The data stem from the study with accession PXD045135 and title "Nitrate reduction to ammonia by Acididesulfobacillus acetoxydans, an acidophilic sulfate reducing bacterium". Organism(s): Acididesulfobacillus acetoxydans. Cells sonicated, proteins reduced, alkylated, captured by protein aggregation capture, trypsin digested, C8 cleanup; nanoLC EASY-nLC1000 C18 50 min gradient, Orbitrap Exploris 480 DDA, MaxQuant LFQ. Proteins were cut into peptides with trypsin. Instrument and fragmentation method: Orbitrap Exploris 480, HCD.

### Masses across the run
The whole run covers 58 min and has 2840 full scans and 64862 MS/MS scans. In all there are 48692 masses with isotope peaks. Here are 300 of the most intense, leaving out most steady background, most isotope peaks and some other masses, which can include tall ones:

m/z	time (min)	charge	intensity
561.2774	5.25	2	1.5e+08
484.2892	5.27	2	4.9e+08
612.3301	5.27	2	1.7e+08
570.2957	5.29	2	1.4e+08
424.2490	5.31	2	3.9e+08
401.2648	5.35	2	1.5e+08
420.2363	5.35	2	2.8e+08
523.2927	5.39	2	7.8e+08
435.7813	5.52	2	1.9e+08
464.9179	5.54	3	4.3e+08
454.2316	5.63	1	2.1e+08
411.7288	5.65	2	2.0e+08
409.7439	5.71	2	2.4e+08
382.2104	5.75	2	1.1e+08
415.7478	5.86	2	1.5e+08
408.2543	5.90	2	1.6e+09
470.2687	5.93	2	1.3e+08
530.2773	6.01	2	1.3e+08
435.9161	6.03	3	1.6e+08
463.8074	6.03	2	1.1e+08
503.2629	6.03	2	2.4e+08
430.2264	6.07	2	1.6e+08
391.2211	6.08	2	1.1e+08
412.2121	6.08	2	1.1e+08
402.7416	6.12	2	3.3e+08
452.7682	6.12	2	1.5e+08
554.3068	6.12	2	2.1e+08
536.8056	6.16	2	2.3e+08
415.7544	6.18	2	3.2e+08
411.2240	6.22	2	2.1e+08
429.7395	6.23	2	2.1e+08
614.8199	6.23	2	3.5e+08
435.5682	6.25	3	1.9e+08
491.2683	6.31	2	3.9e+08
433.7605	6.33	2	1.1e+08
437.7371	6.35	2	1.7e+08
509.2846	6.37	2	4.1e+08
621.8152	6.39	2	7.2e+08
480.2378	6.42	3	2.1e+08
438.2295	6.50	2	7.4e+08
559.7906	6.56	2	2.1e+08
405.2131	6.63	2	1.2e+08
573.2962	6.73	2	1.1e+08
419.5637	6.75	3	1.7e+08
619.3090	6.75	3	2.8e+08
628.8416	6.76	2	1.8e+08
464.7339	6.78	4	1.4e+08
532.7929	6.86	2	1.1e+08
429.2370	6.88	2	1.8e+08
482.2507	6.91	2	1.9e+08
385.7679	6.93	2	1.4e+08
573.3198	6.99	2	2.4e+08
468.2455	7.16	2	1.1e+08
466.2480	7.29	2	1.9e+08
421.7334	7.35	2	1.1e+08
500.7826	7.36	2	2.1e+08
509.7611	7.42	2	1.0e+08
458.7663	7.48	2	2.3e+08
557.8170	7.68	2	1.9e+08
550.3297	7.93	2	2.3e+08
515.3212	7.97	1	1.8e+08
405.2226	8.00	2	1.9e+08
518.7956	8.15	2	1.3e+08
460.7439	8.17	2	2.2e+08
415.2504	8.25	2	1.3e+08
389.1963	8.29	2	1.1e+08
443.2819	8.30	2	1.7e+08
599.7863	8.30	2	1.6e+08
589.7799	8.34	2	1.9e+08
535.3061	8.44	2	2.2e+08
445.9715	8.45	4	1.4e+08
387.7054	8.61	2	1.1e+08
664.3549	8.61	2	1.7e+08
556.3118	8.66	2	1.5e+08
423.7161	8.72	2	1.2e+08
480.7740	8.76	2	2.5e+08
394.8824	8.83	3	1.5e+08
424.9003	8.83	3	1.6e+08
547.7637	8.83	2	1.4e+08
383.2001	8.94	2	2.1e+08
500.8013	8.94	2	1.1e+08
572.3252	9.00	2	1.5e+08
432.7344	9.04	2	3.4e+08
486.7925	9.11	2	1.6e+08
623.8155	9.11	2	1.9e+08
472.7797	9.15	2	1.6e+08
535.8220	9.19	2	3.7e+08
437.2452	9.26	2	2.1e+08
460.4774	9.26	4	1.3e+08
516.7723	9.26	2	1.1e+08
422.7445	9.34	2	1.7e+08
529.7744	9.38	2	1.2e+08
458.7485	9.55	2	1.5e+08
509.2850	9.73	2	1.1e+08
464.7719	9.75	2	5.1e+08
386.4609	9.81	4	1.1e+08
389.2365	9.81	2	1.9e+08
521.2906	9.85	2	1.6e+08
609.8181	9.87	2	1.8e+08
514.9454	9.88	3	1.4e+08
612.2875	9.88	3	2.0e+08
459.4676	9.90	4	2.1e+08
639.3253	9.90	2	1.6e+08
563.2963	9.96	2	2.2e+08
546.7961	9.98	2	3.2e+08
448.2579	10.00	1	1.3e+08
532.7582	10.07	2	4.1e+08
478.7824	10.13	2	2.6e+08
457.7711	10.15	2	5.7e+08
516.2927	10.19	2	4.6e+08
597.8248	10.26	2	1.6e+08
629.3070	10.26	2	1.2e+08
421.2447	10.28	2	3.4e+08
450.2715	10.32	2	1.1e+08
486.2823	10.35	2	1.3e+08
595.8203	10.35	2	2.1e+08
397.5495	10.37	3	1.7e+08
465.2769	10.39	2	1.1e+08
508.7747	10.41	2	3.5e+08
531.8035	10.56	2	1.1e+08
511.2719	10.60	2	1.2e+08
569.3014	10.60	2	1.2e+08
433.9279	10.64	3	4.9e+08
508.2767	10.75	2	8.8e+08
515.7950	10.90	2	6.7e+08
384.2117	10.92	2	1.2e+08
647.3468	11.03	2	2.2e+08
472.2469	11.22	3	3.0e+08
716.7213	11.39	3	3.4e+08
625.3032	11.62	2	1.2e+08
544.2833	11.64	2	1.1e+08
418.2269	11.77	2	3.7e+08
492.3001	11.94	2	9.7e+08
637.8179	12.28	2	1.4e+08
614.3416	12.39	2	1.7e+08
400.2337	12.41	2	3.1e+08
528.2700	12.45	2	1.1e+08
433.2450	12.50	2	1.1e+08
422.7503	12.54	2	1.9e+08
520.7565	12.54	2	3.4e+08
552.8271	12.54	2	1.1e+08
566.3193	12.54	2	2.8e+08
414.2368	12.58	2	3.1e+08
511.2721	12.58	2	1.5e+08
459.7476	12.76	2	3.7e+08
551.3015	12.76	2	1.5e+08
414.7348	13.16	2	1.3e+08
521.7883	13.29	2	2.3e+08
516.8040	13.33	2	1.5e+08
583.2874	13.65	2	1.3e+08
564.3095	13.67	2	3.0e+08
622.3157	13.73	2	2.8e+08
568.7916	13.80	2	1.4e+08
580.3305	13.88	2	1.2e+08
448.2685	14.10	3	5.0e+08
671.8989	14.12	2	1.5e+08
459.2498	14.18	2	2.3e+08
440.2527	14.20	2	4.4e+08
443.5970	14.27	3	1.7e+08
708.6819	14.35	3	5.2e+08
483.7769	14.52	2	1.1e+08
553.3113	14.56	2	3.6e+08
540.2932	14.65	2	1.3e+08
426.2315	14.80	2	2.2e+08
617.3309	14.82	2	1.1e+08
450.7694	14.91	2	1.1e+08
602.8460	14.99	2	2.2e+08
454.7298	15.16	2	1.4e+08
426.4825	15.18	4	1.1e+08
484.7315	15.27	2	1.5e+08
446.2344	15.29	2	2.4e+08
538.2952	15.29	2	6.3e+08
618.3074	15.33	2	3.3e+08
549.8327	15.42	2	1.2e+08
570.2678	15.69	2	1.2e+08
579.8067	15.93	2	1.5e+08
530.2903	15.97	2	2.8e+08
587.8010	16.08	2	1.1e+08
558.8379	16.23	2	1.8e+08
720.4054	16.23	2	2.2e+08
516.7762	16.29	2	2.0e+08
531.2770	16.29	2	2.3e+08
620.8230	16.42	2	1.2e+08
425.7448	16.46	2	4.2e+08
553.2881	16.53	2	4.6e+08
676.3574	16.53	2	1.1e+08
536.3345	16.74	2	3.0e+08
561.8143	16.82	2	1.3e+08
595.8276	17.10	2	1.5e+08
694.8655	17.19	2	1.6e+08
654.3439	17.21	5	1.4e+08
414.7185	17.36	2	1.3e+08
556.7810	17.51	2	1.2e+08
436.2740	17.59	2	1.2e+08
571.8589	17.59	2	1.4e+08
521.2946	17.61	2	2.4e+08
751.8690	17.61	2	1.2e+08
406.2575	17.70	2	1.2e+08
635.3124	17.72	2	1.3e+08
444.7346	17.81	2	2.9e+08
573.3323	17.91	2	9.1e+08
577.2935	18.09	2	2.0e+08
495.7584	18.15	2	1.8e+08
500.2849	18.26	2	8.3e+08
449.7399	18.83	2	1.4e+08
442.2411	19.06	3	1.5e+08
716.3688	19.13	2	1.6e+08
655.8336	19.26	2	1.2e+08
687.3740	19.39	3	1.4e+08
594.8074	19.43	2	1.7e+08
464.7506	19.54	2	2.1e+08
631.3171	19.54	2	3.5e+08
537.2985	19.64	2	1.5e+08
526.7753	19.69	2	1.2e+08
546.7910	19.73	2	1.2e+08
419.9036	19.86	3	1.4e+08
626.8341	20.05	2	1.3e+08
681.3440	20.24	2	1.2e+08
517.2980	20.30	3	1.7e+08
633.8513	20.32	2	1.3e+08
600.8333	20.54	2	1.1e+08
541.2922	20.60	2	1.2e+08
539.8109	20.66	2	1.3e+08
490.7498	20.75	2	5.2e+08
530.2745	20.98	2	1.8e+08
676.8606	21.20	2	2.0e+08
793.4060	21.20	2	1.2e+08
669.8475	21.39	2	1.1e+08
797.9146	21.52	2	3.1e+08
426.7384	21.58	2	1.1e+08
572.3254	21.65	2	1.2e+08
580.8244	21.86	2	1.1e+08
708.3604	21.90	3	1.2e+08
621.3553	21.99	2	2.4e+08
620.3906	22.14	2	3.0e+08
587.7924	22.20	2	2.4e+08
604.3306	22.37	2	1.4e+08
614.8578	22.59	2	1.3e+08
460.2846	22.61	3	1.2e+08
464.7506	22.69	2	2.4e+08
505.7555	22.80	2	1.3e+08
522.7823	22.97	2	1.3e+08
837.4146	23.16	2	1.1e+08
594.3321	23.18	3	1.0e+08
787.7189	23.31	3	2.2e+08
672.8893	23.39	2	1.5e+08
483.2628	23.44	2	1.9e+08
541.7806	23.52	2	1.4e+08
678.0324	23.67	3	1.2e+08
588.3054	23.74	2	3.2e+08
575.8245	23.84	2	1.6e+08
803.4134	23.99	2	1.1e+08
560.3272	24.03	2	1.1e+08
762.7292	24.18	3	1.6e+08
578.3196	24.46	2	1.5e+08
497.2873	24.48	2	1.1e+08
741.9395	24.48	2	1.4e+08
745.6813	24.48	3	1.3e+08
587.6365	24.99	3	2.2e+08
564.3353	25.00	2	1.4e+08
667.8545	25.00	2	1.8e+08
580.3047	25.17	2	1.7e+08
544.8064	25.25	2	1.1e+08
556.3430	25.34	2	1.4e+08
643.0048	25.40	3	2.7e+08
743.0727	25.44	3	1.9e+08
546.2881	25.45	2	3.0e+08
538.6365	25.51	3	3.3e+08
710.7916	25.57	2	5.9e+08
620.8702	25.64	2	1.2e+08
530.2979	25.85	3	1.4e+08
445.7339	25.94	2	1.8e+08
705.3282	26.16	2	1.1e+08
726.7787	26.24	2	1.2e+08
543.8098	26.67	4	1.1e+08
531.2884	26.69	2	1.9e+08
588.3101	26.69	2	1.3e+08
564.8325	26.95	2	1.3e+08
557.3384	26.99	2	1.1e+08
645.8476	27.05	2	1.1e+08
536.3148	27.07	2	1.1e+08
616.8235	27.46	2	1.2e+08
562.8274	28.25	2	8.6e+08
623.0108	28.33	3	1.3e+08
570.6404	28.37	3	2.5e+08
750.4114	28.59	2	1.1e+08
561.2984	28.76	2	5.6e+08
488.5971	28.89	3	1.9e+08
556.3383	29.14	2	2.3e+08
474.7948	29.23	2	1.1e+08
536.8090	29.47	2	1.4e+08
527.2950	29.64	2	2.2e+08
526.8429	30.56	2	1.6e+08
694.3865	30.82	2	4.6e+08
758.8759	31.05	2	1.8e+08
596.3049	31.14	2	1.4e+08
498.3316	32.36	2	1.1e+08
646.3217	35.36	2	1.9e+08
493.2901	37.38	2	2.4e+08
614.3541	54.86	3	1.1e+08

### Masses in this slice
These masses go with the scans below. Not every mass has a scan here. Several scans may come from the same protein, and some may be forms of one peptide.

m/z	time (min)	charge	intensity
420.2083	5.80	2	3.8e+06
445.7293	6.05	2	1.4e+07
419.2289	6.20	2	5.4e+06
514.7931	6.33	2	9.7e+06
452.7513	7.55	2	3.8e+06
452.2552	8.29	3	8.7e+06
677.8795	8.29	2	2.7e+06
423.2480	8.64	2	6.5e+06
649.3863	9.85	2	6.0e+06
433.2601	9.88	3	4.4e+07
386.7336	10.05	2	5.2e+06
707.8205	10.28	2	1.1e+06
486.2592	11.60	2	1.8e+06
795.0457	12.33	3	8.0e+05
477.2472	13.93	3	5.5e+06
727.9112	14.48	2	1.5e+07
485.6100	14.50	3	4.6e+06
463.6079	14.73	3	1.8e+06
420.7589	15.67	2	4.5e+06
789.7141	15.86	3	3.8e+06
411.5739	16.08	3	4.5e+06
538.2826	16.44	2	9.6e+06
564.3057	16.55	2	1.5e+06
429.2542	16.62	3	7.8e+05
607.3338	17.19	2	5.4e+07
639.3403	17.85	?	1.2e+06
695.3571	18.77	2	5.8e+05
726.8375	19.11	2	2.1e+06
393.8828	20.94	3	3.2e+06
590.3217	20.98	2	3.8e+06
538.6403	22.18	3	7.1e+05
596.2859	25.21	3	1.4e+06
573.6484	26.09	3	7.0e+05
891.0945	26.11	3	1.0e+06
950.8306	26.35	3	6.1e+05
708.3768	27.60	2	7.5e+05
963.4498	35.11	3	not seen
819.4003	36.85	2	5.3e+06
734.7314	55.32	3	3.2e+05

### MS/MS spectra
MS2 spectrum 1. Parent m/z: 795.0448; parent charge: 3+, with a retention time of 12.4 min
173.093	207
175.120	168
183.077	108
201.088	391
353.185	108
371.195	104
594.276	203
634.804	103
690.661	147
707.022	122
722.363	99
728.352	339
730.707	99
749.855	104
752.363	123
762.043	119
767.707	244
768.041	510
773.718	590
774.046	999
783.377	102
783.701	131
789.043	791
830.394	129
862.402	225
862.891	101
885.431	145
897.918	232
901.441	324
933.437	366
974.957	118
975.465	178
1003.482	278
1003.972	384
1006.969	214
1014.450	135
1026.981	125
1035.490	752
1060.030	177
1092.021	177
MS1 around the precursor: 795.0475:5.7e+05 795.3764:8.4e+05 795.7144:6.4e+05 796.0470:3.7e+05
Best hit: EALGFAAHRDEATEYKNM(+15.99)SAR - 99%
Annotated peaks: y(1) (175.120), y(5) (594.276), y(6) (722.363), y(7) (885.431), y(14)++ (862.402), y(15)++ (897.918), y(16)++ (933.437), y(17)++ (1006.969), y(18)++ (1035.490), y(18)+++ (690.661), y(19)++ (1092.021), y(19)+++ (728.352), b(2) (201.088), b(4) (371.195), b(12)++ (634.804), b(14)++ (749.855), y(16)-CH4SO++ (901.441), y(18)-CH4SO++ (1003.482), y(18)-NH3++ (1026.981), y(19)-CH4SO++ (1060.030), b(2)-H2O (183.077), b(4)-H2O (353.185), a(2) (173.093), parent-CH4SO+++ (773.718), parent-H2O+++ (789.043), parent-CH4SO+++ M+1 (774.046)

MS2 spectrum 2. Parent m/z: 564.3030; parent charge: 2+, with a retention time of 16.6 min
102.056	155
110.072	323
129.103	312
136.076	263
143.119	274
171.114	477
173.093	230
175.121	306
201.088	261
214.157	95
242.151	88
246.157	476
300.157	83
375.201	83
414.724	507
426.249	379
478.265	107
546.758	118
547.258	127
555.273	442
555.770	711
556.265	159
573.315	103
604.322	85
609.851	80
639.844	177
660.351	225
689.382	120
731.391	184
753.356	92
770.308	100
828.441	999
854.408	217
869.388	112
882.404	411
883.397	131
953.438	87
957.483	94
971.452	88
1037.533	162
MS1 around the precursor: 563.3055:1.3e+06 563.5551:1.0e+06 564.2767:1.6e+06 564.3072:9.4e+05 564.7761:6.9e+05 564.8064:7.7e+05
Best hit: VAEPASFPGPR - 99%
Annotated peaks: y(1) (175.121), y(4) (426.249), y(5) (573.315), y(6) (660.351), y(7) (731.391), y(8) (828.441), y(8)++ (414.724), y(9) (957.483), b(2) (171.114), b(3) (300.157), a(2) (143.119), internal AE-CO (173.093), internal AE (201.088), Imm-E (102.056)

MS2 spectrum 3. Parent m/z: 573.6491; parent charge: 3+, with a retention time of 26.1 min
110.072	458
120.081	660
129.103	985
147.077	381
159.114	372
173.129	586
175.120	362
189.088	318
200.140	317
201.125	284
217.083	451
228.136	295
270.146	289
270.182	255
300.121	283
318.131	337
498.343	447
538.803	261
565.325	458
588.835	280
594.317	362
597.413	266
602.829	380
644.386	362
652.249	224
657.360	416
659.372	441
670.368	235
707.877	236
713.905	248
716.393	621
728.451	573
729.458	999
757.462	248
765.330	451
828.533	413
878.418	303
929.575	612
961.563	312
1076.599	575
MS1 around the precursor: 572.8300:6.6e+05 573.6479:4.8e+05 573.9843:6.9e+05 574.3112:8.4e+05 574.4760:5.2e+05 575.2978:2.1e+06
Best hit: SSINLQDGFLNQVRK - 99%
Annotated peaks: y(5) (644.386), y(6) (757.462), y(8) (961.563), y(9) (1076.599), y(9)++ (538.803), y(10)++ (602.829), y(11)++ (659.372), y(12)++ (716.393), y(1)-H2O (129.103), y(10)-NH3++ (594.317), y(12)-NH3++ (707.877), b(3)-H2O (270.146), a(2) (147.077), Imm-F (120.081)
Probably mixed in: SETVMVPIIR/2 at m/z 572.83, with y(1) (175.120), b(2) (217.083), b(3) (318.131), y(4) (498.343), y(5) (597.413), y(6) (728.451)

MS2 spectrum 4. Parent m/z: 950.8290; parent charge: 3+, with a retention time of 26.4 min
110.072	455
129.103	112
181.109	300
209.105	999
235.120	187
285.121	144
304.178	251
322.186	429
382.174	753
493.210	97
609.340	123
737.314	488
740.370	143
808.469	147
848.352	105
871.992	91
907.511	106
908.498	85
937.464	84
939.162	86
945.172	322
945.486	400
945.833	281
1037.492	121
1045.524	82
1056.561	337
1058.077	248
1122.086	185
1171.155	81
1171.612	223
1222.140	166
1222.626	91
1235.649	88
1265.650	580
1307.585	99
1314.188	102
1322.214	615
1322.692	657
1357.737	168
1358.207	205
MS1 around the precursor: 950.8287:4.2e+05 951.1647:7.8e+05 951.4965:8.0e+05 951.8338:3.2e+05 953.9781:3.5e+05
Best hit: HAISTVMPIRPINLAQATAQPEEPHE - 90%
Annotated peaks: y(2) (285.121), y(3) (382.174), y(6) (737.314), y(12) (1307.585), b(2) (209.105), b(3) (322.186), b(6) (609.340), b(7) (740.370), b(16)++ (871.992), b(17)++ (907.511), y(4)-H2O (493.210), y(7)-NH3 (848.352), b(3)-H2O (304.178), a(2) (181.109), internal PH (235.120), Imm-H (110.072)

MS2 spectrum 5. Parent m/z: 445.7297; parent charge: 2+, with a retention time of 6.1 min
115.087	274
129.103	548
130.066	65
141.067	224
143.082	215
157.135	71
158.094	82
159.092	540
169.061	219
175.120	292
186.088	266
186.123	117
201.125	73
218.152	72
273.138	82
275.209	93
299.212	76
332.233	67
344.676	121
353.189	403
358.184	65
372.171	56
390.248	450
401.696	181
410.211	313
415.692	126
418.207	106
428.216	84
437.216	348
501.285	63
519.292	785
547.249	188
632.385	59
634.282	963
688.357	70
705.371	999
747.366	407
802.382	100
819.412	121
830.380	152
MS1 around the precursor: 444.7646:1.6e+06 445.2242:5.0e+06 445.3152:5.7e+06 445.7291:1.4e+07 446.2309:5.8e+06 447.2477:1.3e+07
Best hit: ANWESKR - 99%
Annotated peaks: y(1) (175.120), y(3) (390.248), y(4) (519.292), y(5) (705.371), y(5)++ (353.189), y(6) (819.412), y(6)++ (410.211), b(2) (186.088), b(3) (372.171), y(4)-H2O (501.285), y(5)-NH3++ (344.676), y(6)-NH3 (802.382), y(6)-NH3++ (401.696), b(2)-NH3 (169.061), a(2) (158.094), parent-NH3++ (437.216), Imm-W (159.092)

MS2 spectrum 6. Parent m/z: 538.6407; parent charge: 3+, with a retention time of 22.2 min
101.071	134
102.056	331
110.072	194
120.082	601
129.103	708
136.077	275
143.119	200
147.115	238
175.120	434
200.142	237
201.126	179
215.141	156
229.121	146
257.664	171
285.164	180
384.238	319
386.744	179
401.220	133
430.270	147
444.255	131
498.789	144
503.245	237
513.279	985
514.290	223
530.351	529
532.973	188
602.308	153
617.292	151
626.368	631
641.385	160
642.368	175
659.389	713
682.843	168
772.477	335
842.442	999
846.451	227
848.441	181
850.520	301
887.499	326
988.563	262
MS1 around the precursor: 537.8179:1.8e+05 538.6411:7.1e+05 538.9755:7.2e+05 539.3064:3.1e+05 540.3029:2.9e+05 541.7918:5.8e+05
Best hit: RNIEITDLENLKR - 99%
Annotated peaks: y(1) (175.120), y(4) (530.351), y(5) (659.389), y(6) (772.477), y(6)++ (386.744), y(7) (887.499), y(7)++ (444.255), y(8) (988.563), b(2)++ (136.077), b(3) (384.238), b(4) (513.279), b(5) (626.368), b(7) (842.442), y(3)-NH3++ (200.142), y(5)-H2O (641.385), y(5)-NH3 (642.368), parent-NH3+++ (532.973), internal DL-CO (201.126), internal IT (215.141), internal DL (229.121), Imm-E (102.056)

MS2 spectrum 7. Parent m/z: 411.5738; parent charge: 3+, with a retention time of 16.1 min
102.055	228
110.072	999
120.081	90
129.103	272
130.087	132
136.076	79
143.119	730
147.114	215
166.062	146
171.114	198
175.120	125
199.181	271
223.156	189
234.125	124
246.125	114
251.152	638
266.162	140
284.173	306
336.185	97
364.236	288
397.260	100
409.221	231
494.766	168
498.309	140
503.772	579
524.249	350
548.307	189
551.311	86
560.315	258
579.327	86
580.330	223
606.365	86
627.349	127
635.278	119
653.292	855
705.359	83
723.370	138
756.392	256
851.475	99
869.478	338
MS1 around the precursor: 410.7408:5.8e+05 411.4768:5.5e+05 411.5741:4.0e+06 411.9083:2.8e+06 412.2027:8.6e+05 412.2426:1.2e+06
Best hit: LLHLEETLHK - 99%
Annotated peaks: y(1) (147.114), y(2) (284.173), y(3) (397.260), y(4) (498.309), y(5) (627.349), y(6) (756.392), y(7) (869.478), y(8)++ (503.772), y(8)+++ (336.185), y(9)++ (560.315), b(3) (364.236), b(5) (606.365), y(1)-H2O (129.103), y(1)-NH3 (130.087), y(2)-H2O (266.162), y(7)-H2O (851.475), y(8)-H2O++ (494.766), y(9)-H2O++ (551.311), a(2) (199.181), internal LH-CO (223.156), internal LH (251.152), Imm-E (102.055), Imm-H (110.072)

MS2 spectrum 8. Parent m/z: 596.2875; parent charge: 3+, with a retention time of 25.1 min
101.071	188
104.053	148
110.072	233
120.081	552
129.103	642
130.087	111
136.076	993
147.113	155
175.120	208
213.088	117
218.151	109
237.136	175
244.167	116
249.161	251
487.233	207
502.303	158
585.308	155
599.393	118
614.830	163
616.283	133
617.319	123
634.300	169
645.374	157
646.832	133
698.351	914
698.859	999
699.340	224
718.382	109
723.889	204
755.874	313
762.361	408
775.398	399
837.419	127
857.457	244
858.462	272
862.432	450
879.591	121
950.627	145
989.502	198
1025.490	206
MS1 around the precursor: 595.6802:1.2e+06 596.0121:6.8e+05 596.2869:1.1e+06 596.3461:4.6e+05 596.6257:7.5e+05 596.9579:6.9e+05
Best hit: HVYSFQYSGTDDLVR - 99%
Annotated peaks: y(1) (175.120), y(4) (502.303), y(6) (718.382), y(7) (775.398), y(8) (862.432), y(9) (1025.490), b(2) (237.136), b(4) (487.233), b(5) (634.300), b(6) (762.361), Imm-Q (101.071), Imm-H (110.072), Imm-F (120.081), Imm-Y (136.076)

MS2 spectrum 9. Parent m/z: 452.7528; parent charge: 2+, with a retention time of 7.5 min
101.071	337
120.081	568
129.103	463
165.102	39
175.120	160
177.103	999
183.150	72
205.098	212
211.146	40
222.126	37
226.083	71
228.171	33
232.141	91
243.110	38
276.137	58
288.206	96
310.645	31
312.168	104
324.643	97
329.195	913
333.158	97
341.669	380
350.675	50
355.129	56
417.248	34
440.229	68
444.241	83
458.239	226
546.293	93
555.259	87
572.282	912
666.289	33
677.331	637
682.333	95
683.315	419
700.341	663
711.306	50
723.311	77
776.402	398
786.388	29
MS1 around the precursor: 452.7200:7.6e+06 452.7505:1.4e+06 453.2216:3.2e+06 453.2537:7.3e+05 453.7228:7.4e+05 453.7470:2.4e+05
Best hit: KVMEEIR - 99%
Annotated peaks: y(1) (175.120), y(2) (288.206), y(3) (417.248), y(4) (546.293), y(5) (677.331), y(6) (776.402), b(2) (228.171), b(2)-NH3 (211.146), parent-NH3++ (444.241)
Probably mixed in: GFQNEPGR/2 at m/z 452.72, with b(2) (205.098), y(2) (232.141), y(3) (329.195), b(3) (333.158), y(4) (458.239), y(5) (572.282), y(6) (700.341)

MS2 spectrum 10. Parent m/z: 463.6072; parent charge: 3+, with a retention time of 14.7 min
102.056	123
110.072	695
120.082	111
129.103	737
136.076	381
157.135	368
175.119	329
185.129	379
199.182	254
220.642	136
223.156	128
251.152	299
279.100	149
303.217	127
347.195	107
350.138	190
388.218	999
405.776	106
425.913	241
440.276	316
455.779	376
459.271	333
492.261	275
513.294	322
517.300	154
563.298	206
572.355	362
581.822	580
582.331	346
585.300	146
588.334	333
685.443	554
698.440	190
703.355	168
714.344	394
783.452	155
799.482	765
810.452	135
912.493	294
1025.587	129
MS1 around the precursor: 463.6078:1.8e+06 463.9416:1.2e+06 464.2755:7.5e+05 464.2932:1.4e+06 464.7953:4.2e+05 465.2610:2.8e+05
Relative to scan 7, this peptide measures about 156.10 Da heavier. Moved by the same mass: that scan's y(1) to 303.217 (y(2) here), y(2) to 440.276 (y(3) here), y(5) to 783.452 (y(6) here), y(6) to 912.493 (y(7) here), y(7) to 1025.587 (y(8) here).
Best hit: LLHLEETLHKR - 99%
Annotated peaks: y(1) (175.119), y(2) (303.217), y(3) (440.276), y(3)++ (220.642), y(6) (783.452), y(7) (912.493), y(8) (1025.587), y(8)++ (513.294), y(9)++ (581.822), y(9)+++ (388.218), y(10)+++ (425.913), a(2) (199.182), Imm-E (102.056), Imm-H (110.072)
Probably mixed in: KNLLGNLR/2 at m/z 464.30, with y(4) (459.271), y(5) (572.355), y(6) (685.443), y(7) (799.482)

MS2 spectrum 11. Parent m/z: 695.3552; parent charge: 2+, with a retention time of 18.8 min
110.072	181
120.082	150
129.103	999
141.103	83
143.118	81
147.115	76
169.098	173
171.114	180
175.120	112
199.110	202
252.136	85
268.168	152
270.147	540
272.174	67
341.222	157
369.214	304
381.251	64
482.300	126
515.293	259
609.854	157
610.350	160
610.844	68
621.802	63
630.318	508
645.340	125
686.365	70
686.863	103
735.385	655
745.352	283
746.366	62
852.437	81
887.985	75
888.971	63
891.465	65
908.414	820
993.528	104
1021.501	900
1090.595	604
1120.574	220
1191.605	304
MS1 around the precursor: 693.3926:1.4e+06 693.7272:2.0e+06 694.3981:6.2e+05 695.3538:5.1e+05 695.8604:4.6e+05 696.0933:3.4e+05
Best hit: TPAVLYN(+0.98)DTAAPR - 99%
Annotated peaks: y(1) (175.120), y(2) (272.174), y(5) (515.293), y(6) (630.318), y(7) (745.352), y(8) (908.414), y(9) (1021.501), y(10) (1120.574), y(11) (1191.605), b(2) (199.110), b(3) (270.147), b(4) (369.214), b(5) (482.300), b(3)-H2O (252.136), a(2) (171.114), a(4) (341.222), parent-H2O++ (686.365), internal PA-CO (141.103), internal PA (169.098), internal PAV (268.168), internal PAVL (381.251), parent-H2O++ M+1 (686.863)

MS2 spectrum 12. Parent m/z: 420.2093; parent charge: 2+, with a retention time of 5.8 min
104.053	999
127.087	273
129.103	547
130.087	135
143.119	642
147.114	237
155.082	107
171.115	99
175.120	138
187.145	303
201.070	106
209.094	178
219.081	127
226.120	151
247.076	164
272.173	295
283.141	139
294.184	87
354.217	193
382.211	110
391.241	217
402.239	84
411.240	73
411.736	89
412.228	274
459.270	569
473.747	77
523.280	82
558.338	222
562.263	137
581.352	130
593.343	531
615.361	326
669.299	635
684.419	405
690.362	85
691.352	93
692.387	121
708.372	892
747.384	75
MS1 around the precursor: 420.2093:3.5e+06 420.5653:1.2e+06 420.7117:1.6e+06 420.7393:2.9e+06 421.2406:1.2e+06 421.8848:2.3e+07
Best hit: MDGNKFK - 98%
Annotated peaks: y(1) (147.114), y(2) (294.184), y(5) (593.343), y(6) (708.372), b(2) (247.076), y(1)-H2O (129.103), y(1)-NH3 (130.087), y(6)-H2O (690.362), y(6)-NH3 (691.352), a(2) (219.081), Imm-M (104.053)

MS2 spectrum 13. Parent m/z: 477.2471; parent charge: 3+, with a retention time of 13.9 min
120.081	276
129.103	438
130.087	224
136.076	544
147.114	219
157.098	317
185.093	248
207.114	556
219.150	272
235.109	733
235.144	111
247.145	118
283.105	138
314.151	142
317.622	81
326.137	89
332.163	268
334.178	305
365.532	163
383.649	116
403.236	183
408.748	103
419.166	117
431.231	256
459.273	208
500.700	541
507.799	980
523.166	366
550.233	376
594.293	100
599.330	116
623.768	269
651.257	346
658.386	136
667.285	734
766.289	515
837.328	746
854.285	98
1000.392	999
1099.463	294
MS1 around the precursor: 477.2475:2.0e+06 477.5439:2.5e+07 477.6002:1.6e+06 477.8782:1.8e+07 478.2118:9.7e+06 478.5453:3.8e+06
Best hit: EGNDPTFGARPLR - 90%
Annotated peaks: y(7)++ (408.748), y(8)++ (459.273), y(9)++ (507.799), b(3)-H2O (283.105), Imm-F (120.081)

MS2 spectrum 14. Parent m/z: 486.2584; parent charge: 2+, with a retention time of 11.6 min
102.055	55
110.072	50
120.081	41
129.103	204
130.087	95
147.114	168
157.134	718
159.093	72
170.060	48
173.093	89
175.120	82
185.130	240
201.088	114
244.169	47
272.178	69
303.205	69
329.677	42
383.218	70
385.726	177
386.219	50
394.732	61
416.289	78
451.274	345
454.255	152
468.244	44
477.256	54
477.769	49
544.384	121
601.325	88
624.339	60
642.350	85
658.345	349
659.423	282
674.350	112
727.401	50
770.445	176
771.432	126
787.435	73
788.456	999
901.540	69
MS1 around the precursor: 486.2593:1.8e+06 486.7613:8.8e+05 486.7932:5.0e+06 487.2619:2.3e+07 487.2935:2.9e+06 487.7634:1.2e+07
Compared with scan 1, the neutral mass is about 1411.61 Da lighter. Shared peaks include that scan's b(2) and y(1). Shifted by that mass, divided by the ion's charge: scan 1's y(18)++ to 329.677 (y(6)++ here), y(19)++ to 386.219 (y(7)++ here).
Best hit: EALGFAAHR - 99%
Annotated peaks: y(1) (175.120), y(3) (383.218), y(4) (454.255), y(5) (601.325), y(6) (658.345), y(6)++ (329.677), y(7) (771.432), y(7)++ (386.219), b(2) (201.088), a(1) (102.055), a(2) (173.093), parent-H2O++ (477.256), Imm-H (110.072), Imm-F (120.081)
Probably mixed in: ALEDKLGVK/2 at m/z 486.79, with y(1) (147.114), b(2) (185.130), y(3) (303.205), y(4) (416.289), y(5) (544.384), b(7) (727.401), y(7) (788.456), y(8) (901.540)

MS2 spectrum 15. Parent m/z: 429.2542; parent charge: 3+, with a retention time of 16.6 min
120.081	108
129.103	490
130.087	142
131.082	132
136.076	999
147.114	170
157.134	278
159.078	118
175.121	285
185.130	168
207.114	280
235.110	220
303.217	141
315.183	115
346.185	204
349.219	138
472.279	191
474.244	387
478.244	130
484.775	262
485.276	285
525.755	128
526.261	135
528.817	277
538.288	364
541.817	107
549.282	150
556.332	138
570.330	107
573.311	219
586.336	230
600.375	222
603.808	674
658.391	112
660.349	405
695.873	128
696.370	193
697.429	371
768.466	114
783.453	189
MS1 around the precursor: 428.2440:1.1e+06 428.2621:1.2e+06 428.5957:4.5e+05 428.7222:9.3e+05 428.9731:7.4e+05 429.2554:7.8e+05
Best hit: LAAYVAPPDLKK - 90%
Annotated peaks: y(1) (147.114), y(5) (600.375), y(6) (697.429), y(6)++ (349.219), y(7) (768.466), b(2) (185.130), b(11)++ (570.330), y(1)-H2O (129.103), y(1)-NH3 (130.087), a(2) (157.134), Imm-Y (136.076)
Probably mixed in: LNKFPLVQNGR/3 at m/z 429.25, with y(1) (175.121), y(3) (346.185), y(4) (474.244), y(5) (573.311), y(7) (783.453)

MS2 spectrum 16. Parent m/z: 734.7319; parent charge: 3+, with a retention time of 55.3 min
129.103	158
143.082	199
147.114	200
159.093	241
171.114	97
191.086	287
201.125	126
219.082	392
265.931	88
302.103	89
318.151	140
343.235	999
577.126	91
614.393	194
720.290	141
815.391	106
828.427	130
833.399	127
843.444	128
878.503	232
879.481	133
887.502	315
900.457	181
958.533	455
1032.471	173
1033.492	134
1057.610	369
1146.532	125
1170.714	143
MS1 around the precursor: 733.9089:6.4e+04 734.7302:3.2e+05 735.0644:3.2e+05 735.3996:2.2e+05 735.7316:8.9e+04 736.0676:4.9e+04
Best hit: SMVTADDIAQIVASWTGIPVK - 90%
Annotated peaks: y(1) (147.114), y(3) (343.235), y(6) (614.393), y(8) (887.502), y(9) (958.533), y(10) (1057.610), b(2) (219.082), b(3) (318.151), b(7) (720.290), b(10) (1032.471), y(1)-H2O (129.103), a(2) (191.086), internal VA (171.114), internal VT (201.125), Imm-W (159.093)

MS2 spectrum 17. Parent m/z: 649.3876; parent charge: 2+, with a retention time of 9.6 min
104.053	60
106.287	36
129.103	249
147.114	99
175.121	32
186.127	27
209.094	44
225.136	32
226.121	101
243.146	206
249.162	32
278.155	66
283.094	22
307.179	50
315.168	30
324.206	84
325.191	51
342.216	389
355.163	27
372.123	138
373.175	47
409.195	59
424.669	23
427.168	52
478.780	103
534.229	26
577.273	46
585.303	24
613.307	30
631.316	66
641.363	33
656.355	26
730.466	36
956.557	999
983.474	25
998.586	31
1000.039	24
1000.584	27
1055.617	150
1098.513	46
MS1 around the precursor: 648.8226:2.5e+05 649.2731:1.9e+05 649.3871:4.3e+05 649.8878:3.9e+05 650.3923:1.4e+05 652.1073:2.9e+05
Best hit: NKVPEILSNKR - 90%
Annotated peaks: y(1) (175.121), y(6) (730.466), y(8) (956.557), y(8)++ (478.780), y(9) (1055.617), b(2) (243.146), b(3) (342.216), b(2)-H2O (225.136), b(2)-NH3 (226.121), b(3)-H2O (324.206), b(3)-NH3 (325.191), internal LSN (315.168)

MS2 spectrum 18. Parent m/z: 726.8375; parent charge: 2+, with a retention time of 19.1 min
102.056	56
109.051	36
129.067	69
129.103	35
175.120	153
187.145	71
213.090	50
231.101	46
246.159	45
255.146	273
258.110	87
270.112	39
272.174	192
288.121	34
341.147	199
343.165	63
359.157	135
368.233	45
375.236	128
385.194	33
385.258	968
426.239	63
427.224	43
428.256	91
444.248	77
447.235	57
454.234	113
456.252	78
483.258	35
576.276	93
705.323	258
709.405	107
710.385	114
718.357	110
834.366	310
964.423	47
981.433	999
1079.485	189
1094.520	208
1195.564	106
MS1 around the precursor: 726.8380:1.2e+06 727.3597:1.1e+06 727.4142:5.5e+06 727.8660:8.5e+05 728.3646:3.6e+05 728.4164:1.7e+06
Best hit: AGETIFEEENSAR - 99%
Annotated peaks: y(1) (175.120), y(2) (246.159), y(4) (447.235), y(5) (576.276), y(6) (705.323), y(7) (834.366), y(8) (981.433), y(9) (1094.520), y(10) (1195.564), b(2) (129.067), b(3) (258.110), b(4) (359.157), b(4)-H2O (341.147), b(5)-H2O (454.234), internal ET-H2O (213.090), internal ET (231.101), internal GET-H2O (270.112), internal GET (288.121), Imm-E (102.056)

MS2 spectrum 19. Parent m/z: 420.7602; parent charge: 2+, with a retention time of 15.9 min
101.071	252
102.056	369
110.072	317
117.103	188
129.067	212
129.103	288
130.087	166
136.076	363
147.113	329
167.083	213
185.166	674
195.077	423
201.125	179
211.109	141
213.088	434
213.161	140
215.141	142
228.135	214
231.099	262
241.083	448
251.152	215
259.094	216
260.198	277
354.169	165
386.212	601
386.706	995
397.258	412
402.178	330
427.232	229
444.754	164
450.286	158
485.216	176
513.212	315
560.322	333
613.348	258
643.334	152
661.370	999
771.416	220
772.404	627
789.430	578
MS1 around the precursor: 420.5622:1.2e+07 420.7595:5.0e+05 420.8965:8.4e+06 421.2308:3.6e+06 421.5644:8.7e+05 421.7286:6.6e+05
Best hit: none found

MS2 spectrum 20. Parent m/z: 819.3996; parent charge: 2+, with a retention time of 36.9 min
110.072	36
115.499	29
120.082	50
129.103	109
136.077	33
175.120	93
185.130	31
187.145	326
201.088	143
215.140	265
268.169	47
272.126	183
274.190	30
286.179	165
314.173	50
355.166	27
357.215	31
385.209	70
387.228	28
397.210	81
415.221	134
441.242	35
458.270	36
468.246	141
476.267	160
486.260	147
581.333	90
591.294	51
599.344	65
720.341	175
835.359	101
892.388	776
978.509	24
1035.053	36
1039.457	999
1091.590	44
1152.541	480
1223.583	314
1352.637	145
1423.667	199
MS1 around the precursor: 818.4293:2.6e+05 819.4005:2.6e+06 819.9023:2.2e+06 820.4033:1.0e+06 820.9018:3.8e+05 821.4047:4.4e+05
Best hit: TLAEALFGDEDAMVR - 99%
Annotated peaks: y(1) (175.120), y(2) (274.190), y(4) (476.267), y(5) (591.294), y(6) (720.341), y(7) (835.359), y(8) (892.388), y(9) (1039.457), y(10) (1152.541), y(11) (1223.583), y(12) (1352.637), y(13) (1423.667), b(2) (215.140), b(3) (286.179), b(4) (415.221), b(5) (486.260), b(6) (599.344), b(3)-H2O (268.169), b(4)-H2O (397.210), b(5)-H2O (468.246), b(6)-H2O (581.333), a(2) (187.145), a(4) (387.228), internal LA (185.130), internal AE (201.088), internal AEA (272.126), internal LAE (314.173), internal LAEA (385.209), Imm-F (120.082)

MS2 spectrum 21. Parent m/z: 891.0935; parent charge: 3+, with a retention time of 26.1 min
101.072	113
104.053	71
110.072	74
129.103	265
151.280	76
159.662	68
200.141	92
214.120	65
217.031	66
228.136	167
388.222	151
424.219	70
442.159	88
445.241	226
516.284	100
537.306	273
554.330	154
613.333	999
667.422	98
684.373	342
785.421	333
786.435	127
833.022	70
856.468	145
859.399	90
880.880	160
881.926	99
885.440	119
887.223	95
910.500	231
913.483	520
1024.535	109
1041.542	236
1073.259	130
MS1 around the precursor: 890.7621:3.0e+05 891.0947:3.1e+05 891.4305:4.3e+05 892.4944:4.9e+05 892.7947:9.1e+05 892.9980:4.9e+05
Best hit: QVVNLLGGEPDDNMM(+15.99)QGATAPAGPSGK selected as M+1 - 50%; alternatively QVVNLLGGEPDDNM(+15.99)MQGATAPAGPSGK selected as M+1 - 45%
Annotated peaks (best match): y(4) (388.222), y(5) (445.241), y(6) (516.284), y(7) (613.333), y(8) (684.373), y(9) (785.421), y(10) (856.468), y(11) (913.483), y(12) (1041.542), y(18)++ (880.880), b(2) (228.136), b(5) (554.330), b(6) (667.422), b(9) (910.500), y(1)-H2O (129.103), y(5)-H2O++ (214.120), b(4)-NH3 (424.219), b(5)-NH3 (537.306), a(1) (101.072), a(2) (200.141), internal PDDN (442.159), Imm-M (104.053)

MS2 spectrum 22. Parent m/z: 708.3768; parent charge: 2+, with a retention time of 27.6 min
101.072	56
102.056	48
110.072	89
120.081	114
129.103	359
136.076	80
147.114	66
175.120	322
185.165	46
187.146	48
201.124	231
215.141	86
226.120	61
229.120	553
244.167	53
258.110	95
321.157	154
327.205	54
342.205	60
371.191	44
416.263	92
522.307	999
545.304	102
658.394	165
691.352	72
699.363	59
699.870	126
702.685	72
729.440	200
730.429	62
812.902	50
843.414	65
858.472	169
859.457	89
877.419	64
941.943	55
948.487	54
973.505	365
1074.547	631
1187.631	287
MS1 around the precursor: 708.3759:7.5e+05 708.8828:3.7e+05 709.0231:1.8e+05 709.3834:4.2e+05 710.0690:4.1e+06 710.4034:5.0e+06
Best hit: VEITDEALEAAVR - 99%
Annotated peaks: y(1) (175.120), y(4) (416.263), y(5) (545.304), y(6) (658.394), y(7) (729.440), y(8) (858.472), y(9) (973.505), y(10) (1074.547), y(11) (1187.631), b(2) (229.120), b(3) (342.205), a(2) (201.124), parent-H2O++ (699.363), parent-NH3++ (699.870), internal IT-CO (187.146), internal IT (215.141), internal EAAV (371.191), Imm-E (102.056)

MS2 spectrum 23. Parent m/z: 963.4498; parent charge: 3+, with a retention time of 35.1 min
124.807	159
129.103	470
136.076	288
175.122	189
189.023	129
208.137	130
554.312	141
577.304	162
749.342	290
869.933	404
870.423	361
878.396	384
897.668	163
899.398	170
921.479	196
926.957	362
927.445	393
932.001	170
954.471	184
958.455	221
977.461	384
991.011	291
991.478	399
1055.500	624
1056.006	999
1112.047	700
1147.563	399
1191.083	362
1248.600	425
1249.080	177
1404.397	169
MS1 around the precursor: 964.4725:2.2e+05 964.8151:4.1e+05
Best hit: MDFNSALEQNPAVTVSTEESERFMR - 90%
Annotated peaks: y(1) (175.122), y(7) (954.471), y(15)++ (869.933), y(16)++ (926.957), y(18)++ (1055.500), y(19)++ (1112.047), y(20)++ (1147.563), y(21)++ (1191.083), y(18)++ M+1 (1056.006)

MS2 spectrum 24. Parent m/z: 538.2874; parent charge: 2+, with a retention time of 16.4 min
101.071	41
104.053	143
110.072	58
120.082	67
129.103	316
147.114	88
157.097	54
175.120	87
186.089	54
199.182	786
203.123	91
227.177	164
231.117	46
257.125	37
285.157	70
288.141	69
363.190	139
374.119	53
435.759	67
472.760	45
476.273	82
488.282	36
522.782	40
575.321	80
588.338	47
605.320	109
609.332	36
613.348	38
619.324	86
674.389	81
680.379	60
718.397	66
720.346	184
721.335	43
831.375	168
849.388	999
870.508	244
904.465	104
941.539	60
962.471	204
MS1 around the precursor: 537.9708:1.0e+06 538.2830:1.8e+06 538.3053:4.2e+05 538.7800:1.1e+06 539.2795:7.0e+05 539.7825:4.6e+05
Best hit: LIEDELSEK - 90%
Annotated peaks: y(1) (147.114), y(3) (363.190), y(4) (476.273), y(5) (605.320), y(6) (720.346), y(7) (849.388), y(8) (962.471), b(2) (227.177), y(1)-H2O (129.103), y(7)-H2O (831.375), a(2) (199.182), internal EDE (374.119)
Probably mixed in: GVMVVGQAPVVGADGKK/3 at m/z 537.97, with b(2) (157.097), b(3) (288.141), y(6) (575.321), y(7) (674.389), y(9) (870.508)

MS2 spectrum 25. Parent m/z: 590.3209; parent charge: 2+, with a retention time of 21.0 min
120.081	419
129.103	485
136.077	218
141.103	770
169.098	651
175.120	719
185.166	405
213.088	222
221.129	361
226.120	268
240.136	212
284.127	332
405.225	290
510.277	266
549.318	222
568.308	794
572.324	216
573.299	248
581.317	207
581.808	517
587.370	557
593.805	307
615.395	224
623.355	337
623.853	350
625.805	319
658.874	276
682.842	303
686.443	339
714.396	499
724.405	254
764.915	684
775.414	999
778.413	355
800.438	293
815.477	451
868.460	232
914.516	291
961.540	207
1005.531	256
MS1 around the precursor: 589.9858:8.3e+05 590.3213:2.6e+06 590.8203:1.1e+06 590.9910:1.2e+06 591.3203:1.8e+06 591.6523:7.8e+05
Best hit: TFRPEFLNR - 90%
Annotated peaks: y(1) (175.120), y(4) (549.318), y(6) (775.414), b(3) (405.225), b(8) (1005.531), a(2) (221.129), parent-H2O++ (581.317), parent-NH3++ (581.808), Imm-F (120.081)

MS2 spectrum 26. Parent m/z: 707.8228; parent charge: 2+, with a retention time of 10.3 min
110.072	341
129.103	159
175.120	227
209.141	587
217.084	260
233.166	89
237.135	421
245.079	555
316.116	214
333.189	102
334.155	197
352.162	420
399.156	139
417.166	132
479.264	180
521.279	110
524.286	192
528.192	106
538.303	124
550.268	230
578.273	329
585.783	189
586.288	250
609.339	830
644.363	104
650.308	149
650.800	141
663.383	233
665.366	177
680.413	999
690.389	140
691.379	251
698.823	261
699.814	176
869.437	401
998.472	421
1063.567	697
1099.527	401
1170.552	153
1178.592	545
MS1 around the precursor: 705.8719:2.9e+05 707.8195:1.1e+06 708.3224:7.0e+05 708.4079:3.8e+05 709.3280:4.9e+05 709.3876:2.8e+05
Best hit: DEATEYKNMSAR - 99%
Annotated peaks: y(1) (175.120), y(3) (333.189), y(5) (578.273), y(7) (869.437), y(8) (998.472), y(9) (1099.527), y(9)++ (550.268), y(10) (1170.552), y(10)++ (585.783), y(11)++ (650.308), b(2) (245.079), b(3) (316.116), b(4) (417.166), b(4)-H2O (399.156), b(5)-H2O (528.192), a(2) (217.084), parent-H2O++ (698.823), y(10)++ M+1 (586.288)

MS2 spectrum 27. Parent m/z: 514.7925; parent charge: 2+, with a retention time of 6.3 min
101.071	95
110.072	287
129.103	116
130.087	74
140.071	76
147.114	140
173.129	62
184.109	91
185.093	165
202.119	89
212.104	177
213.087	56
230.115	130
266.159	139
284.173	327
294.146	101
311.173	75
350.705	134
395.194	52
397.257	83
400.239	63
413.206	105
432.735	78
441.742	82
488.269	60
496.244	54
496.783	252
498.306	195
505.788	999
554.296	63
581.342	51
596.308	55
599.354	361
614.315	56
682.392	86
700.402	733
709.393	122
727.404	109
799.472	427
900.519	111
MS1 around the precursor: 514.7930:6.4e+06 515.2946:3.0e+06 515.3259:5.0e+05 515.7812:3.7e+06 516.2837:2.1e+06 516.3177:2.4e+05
Best hit: QTVTTTLHK - 99%
Annotated peaks: y(1) (147.114), y(2) (284.173), y(3) (397.257), y(4) (498.306), y(5) (599.354), y(6) (700.402), y(6)++ (350.705), y(7) (799.472), y(7)++ (400.239), y(8) (900.519), b(2) (230.115), b(8)++ (441.742), y(1)-H2O (129.103), y(1)-NH3 (130.087), y(5)-H2O (581.342), y(6)-H2O (682.392), b(2)-H2O (212.104), b(2)-NH3 (213.087), b(3)-H2O (311.173), b(4)-NH3 (413.206), b(6)-H2O (614.315), b(7)-H2O (727.404), b(8)-H2O++ (432.735), a(1) (101.071), a(2) (202.119), parent-H2O++ (505.788), Imm-H (110.072)

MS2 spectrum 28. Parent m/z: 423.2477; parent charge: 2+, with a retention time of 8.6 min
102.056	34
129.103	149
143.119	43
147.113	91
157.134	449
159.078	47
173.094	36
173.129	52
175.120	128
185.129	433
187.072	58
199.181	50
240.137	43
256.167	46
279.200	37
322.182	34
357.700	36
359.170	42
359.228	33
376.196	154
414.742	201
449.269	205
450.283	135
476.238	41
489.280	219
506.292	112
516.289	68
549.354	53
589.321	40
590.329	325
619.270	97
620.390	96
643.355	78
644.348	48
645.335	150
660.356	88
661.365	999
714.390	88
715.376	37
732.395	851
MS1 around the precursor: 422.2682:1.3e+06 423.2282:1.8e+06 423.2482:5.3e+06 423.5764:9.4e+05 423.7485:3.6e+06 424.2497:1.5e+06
Best hit: IAATLSNR - 99%
Annotated peaks: y(1) (175.120), y(3) (376.196), y(4) (489.280), y(5) (590.329), y(6) (661.365), b(2) (185.129), b(3) (256.167), y(3)-NH3 (359.170), y(6)-H2O (643.355), y(6)-H2O++ (322.182), y(7)-H2O (714.390), y(7)-NH3 (715.376), y(7)-H2O++ (357.700), a(2) (157.134), internal AT (173.094)

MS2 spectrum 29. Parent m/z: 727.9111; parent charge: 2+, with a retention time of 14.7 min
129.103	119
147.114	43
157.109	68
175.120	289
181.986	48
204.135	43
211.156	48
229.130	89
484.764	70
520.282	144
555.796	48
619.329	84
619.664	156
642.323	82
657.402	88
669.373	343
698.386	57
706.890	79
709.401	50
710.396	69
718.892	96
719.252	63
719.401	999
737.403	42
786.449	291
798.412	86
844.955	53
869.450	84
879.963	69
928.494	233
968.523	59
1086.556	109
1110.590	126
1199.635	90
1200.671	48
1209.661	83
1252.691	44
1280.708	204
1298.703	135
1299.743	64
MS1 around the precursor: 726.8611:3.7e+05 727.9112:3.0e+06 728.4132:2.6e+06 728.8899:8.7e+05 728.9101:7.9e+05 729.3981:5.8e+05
Best hit: RVIGQDEAVAAVAR - 99%
Annotated peaks: y(1) (175.120), y(7) (657.402), y(8) (786.449), y(11) (1086.556), y(12) (1199.635), y(13) (1298.703), b(6) (669.373), b(7) (798.412), b(8) (869.450), b(9) (968.523), b(9)++ (484.764), b(10)++ (520.282), b(11) (1110.590), b(11)++ (555.796), b(12) (1209.661), b(13) (1280.708), y(1)-H2O (157.109), y(2)-NH3 (229.130), parent-H2O++ (718.892), parent-NH3++ (719.401)

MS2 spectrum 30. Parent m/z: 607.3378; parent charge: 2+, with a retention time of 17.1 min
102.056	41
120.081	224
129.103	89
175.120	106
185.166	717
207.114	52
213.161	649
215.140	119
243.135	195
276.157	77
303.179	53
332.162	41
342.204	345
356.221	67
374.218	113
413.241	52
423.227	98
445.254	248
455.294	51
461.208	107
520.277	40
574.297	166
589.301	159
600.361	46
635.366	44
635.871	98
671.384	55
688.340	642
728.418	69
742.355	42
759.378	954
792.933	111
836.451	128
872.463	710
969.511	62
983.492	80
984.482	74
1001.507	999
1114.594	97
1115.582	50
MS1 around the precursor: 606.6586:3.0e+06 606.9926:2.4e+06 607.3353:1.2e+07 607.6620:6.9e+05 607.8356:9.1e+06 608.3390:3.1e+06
Best hit: VLELANEAAQR - 99%
Annotated peaks: y(1) (175.120), y(2) (303.179), y(3) (374.218), y(4) (445.254), y(5) (574.297), y(6) (688.340), y(7) (759.378), y(8) (872.463), y(9) (1001.507), y(10) (1114.594), b(2) (213.161), b(3) (342.204), b(4) (455.294), y(7)-NH3 (742.355), y(9)-H2O (983.492), y(9)-NH3 (984.482), a(2) (185.166), internal LE-CO (215.140), internal LE (243.135), internal LEL (356.221), Imm-E (102.056)

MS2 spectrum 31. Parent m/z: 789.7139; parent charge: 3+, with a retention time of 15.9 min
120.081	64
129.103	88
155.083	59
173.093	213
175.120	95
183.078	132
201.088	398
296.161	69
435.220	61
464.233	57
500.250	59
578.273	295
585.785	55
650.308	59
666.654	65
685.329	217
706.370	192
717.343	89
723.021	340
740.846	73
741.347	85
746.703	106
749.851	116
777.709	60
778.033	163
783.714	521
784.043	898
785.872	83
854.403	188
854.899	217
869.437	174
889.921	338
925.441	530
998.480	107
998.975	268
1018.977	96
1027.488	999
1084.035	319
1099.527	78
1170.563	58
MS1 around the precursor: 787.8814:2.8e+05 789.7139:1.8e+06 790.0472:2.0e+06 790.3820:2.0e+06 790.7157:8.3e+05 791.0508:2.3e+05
Against scan 1, this peptide measures about 15.99 Da lighter. Recurring here: scan 1's b(2), b(14)++ and y(1). Moved by the same mass, divided by the ion's charge: that scan's y(5) to 578.273, y(6) to 706.370, y(7) to 869.437, y(14)++ to 854.403, y(15)++ to 889.921.
Best hit: EALGFAAHRDEATEYKNMSAR - 99%
Annotated peaks: y(1) (175.120), y(4) (464.233), y(5) (578.273), y(6) (706.370), y(7) (869.437), y(7)++ (435.220), y(8) (998.480), y(9) (1099.527), y(10) (1170.563), y(10)++ (585.785), y(11)++ (650.308), y(13)++ (785.872), y(14)++ (854.403), y(15)++ (889.921), y(16)++ (925.441), y(17)++ (998.975), y(18)++ (1027.488), y(19)++ (1084.035), y(19)+++ (723.021), y(20)+++ (746.703), b(2) (201.088), b(13)++ (685.329), b(14)++ (749.851), y(18)-NH3++ (1018.977), b(2)-H2O (183.078), b(3)-H2O (296.161), b(5)-H2O (500.250), b(14)-H2O++ (740.846), b(14)-NH3++ (741.347), a(2) (173.093), parent-H2O+++ (783.714), parent-NH3+++ (784.043), Imm-F (120.081), y(14)++ M+1 (854.899)

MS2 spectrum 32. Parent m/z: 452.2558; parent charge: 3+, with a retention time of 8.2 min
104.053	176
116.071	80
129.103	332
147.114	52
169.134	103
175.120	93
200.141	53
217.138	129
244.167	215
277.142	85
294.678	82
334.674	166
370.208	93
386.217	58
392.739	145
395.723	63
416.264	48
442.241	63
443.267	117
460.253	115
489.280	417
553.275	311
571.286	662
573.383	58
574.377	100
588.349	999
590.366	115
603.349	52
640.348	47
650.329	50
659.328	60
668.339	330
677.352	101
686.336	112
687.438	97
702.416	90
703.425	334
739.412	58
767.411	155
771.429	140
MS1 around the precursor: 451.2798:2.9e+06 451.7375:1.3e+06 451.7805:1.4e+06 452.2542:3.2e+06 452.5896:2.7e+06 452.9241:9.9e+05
Best hit: EGRLDPVVGREK - 90%
Annotated peaks: y(1) (147.114), y(4) (489.280), y(5) (588.349), y(5)++ (294.678), y(7)++ (392.739), b(5) (571.286), b(6) (668.339), b(6)++ (334.674), b(7) (767.411), y(1)-H2O (129.103), b(5)-H2O (553.275), b(5)-H2O++ (277.142), b(6)-H2O (650.329), a(6) (640.348), a(7) (739.412), internal GRLD (442.241)

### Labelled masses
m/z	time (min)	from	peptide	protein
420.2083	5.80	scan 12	MDGNKFK	RmlC-like jelly roll fold (A0A8S0Y0P6)
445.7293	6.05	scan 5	ANWESKR	ATP-dependent Clp protease ATP-binding subunit signature (A0A8S0VVS2)
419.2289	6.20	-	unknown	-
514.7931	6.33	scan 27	QTVTTTLHK	RmlC-like jelly roll fold (A0A8S0Y0P6)
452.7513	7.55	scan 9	KVMEEIR	ATP-dependent Clp protease ATP-binding subunit signature (A0A8S0VVS2)
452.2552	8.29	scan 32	EGRLDPVVGREK	ATP-dependent Clp protease ATP-binding subunit signature (A0A8S0VVS2)
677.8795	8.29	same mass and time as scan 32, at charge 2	EGRLDPVVGREK	ATP-dependent Clp protease ATP-binding subunit signature (A0A8S0VVS2)
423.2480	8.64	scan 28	IAATLSNR	RmlC-like jelly roll fold (A0A8S0Y0P6)
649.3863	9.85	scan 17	NKVPEILSNKR	ATP-dependent Clp protease ATP-binding subunit signature (A0A8S0VVS2)
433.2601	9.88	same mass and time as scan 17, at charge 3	NKVPEILSNKR	ATP-dependent Clp protease ATP-binding subunit signature (A0A8S0VVS2)
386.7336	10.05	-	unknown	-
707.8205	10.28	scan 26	DEATEYKNMSAR	ATP-dependent Clp protease ATP-binding subunit signature (A0A8S0VVS2)
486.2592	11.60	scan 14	EALGFAAHR	ATP-dependent Clp protease ATP-binding subunit signature (A0A8S0VVS2)
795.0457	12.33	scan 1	EALGFAAHRDEATEYKNM(+15.99)SAR	ATP-dependent Clp protease ATP-binding subunit signature (A0A8S0VVS2)
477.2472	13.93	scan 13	EGNDPTFGARPLR	ATP-dependent Clp protease ATP-binding subunit signature (A0A8S0VVS2)
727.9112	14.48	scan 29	RVIGQDEAVAAVAR	ATP-dependent Clp protease ATP-binding subunit signature (A0A8S0VVS2)
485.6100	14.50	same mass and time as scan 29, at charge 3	RVIGQDEAVAAVAR	ATP-dependent Clp protease ATP-binding subunit signature (A0A8S0VVS2)
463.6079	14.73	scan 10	LLHLEETLHKR	ATP-dependent Clp protease ATP-binding subunit signature (A0A8S0VVS2)
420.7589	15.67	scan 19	unknown	-
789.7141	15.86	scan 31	EALGFAAHRDEATEYKNMSAR	ATP-dependent Clp protease ATP-binding subunit signature (A0A8S0VVS2)
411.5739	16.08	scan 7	LLHLEETLHK	ATP-dependent Clp protease ATP-binding subunit signature (A0A8S0VVS2)
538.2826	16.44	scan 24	LIEDELSEK	ATP-dependent Clp protease ATP-binding subunit signature (A0A8S0VVS2)
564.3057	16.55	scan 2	VAEPASFPGPR	Formylmethanofuran dehydrogenase subunit E (A0A8S0Y2V8)
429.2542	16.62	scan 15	LAAYVAPPDLKK	ATP-dependent Clp protease ATP-binding subunit signature (A0A8S0VVS2)
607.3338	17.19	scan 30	VLELANEAAQR	ATP-dependent Clp protease ATP-binding subunit signature (A0A8S0VVS2)
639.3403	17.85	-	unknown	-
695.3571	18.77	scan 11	TPAVLYN(+0.98)DTAAPR	Formylmethanofuran dehydrogenase subunit E (A0A8S0Y2V8)
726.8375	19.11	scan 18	AGETIFEEENSAR	RmlC-like jelly roll fold (A0A8S0Y0P6)
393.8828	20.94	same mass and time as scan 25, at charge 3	TFRPEFLNR	ATP-dependent Clp protease ATP-binding subunit signature (A0A8S0VVS2)
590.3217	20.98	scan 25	TFRPEFLNR	ATP-dependent Clp protease ATP-binding subunit signature (A0A8S0VVS2)
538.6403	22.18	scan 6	RNIEITDLENLKR	RmlC-like jelly roll fold (A0A8S0Y0P6)
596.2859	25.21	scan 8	HVYSFQYSGTDDLVR	Formylmethanofuran dehydrogenase subunit E (A0A8S0Y2V8)
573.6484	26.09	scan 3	SSINLQDGFLNQVRK	hfq
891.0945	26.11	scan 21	QVVNLLGGEPDDNMM(+15.99)QGATAPAGPSGK selected as M+1 (site uncertain)	ATP-dependent Clp protease ATP-binding subunit signature (A0A8S0VVS2)
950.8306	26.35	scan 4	HAISTVMPIRPINLAQATAQPEEPHE	hfq
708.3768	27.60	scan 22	VEITDEALEAAVR	ATP-dependent Clp protease ATP-binding subunit signature (A0A8S0VVS2)
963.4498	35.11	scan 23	MDFNSALEQNPAVTVSTEESERFMR	RmlC-like jelly roll fold (A0A8S0Y0P6)
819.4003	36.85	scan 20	TLAEALFGDEDAMVR	ATP-dependent Clp protease ATP-binding subunit signature (A0A8S0VVS2)
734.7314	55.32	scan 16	SMVTADDIAQIVASWTGIPVK	ATP-dependent Clp protease ATP-binding subunit signature (A0A8S0VVS2)

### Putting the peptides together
- Scans 1, 5, 7, 9, 10, 13, 14, 15, 16, 17, 20, 21, 22, 24, 25, 26, 29, 30, 31 and 32: 19 peptides of ATP-dependent Clp protease ATP-binding subunit signature (DEACI_0692, A0A8S0VVS2). These scans cover residues 86-96, 136-162, 185-196, 237-247, 272-278, 373-385, 413-424, 467-473, 478-498, 508-531, 566-580, 677-697, 705-713, 763-775 and 781-789 of its 815 residues.
- Scans 2, 8 and 11: 3 peptides of Formylmethanofuran dehydrogenase subunit E (DEACI_1919, A0A8S0Y2V8). These scans cover residues 81-95, 106-116 and 143-155 of its 185 residues.
- Scans 3 and 4: 2 peptides of RNA-binding protein Hfq (hfq, A0A8S0W3S0). These scans cover residues 4-18 and 59-84 of its 84 residues.
- Scans 6, 12, 18, 23, 27 and 28: 6 peptides of RmlC-like jelly roll fold (DEACI_3798, A0A8S0Y0P6). These scans cover residues 1-25, 34-46, 105-111, 124-131, 190-198 and 210-222 of its 226 residues.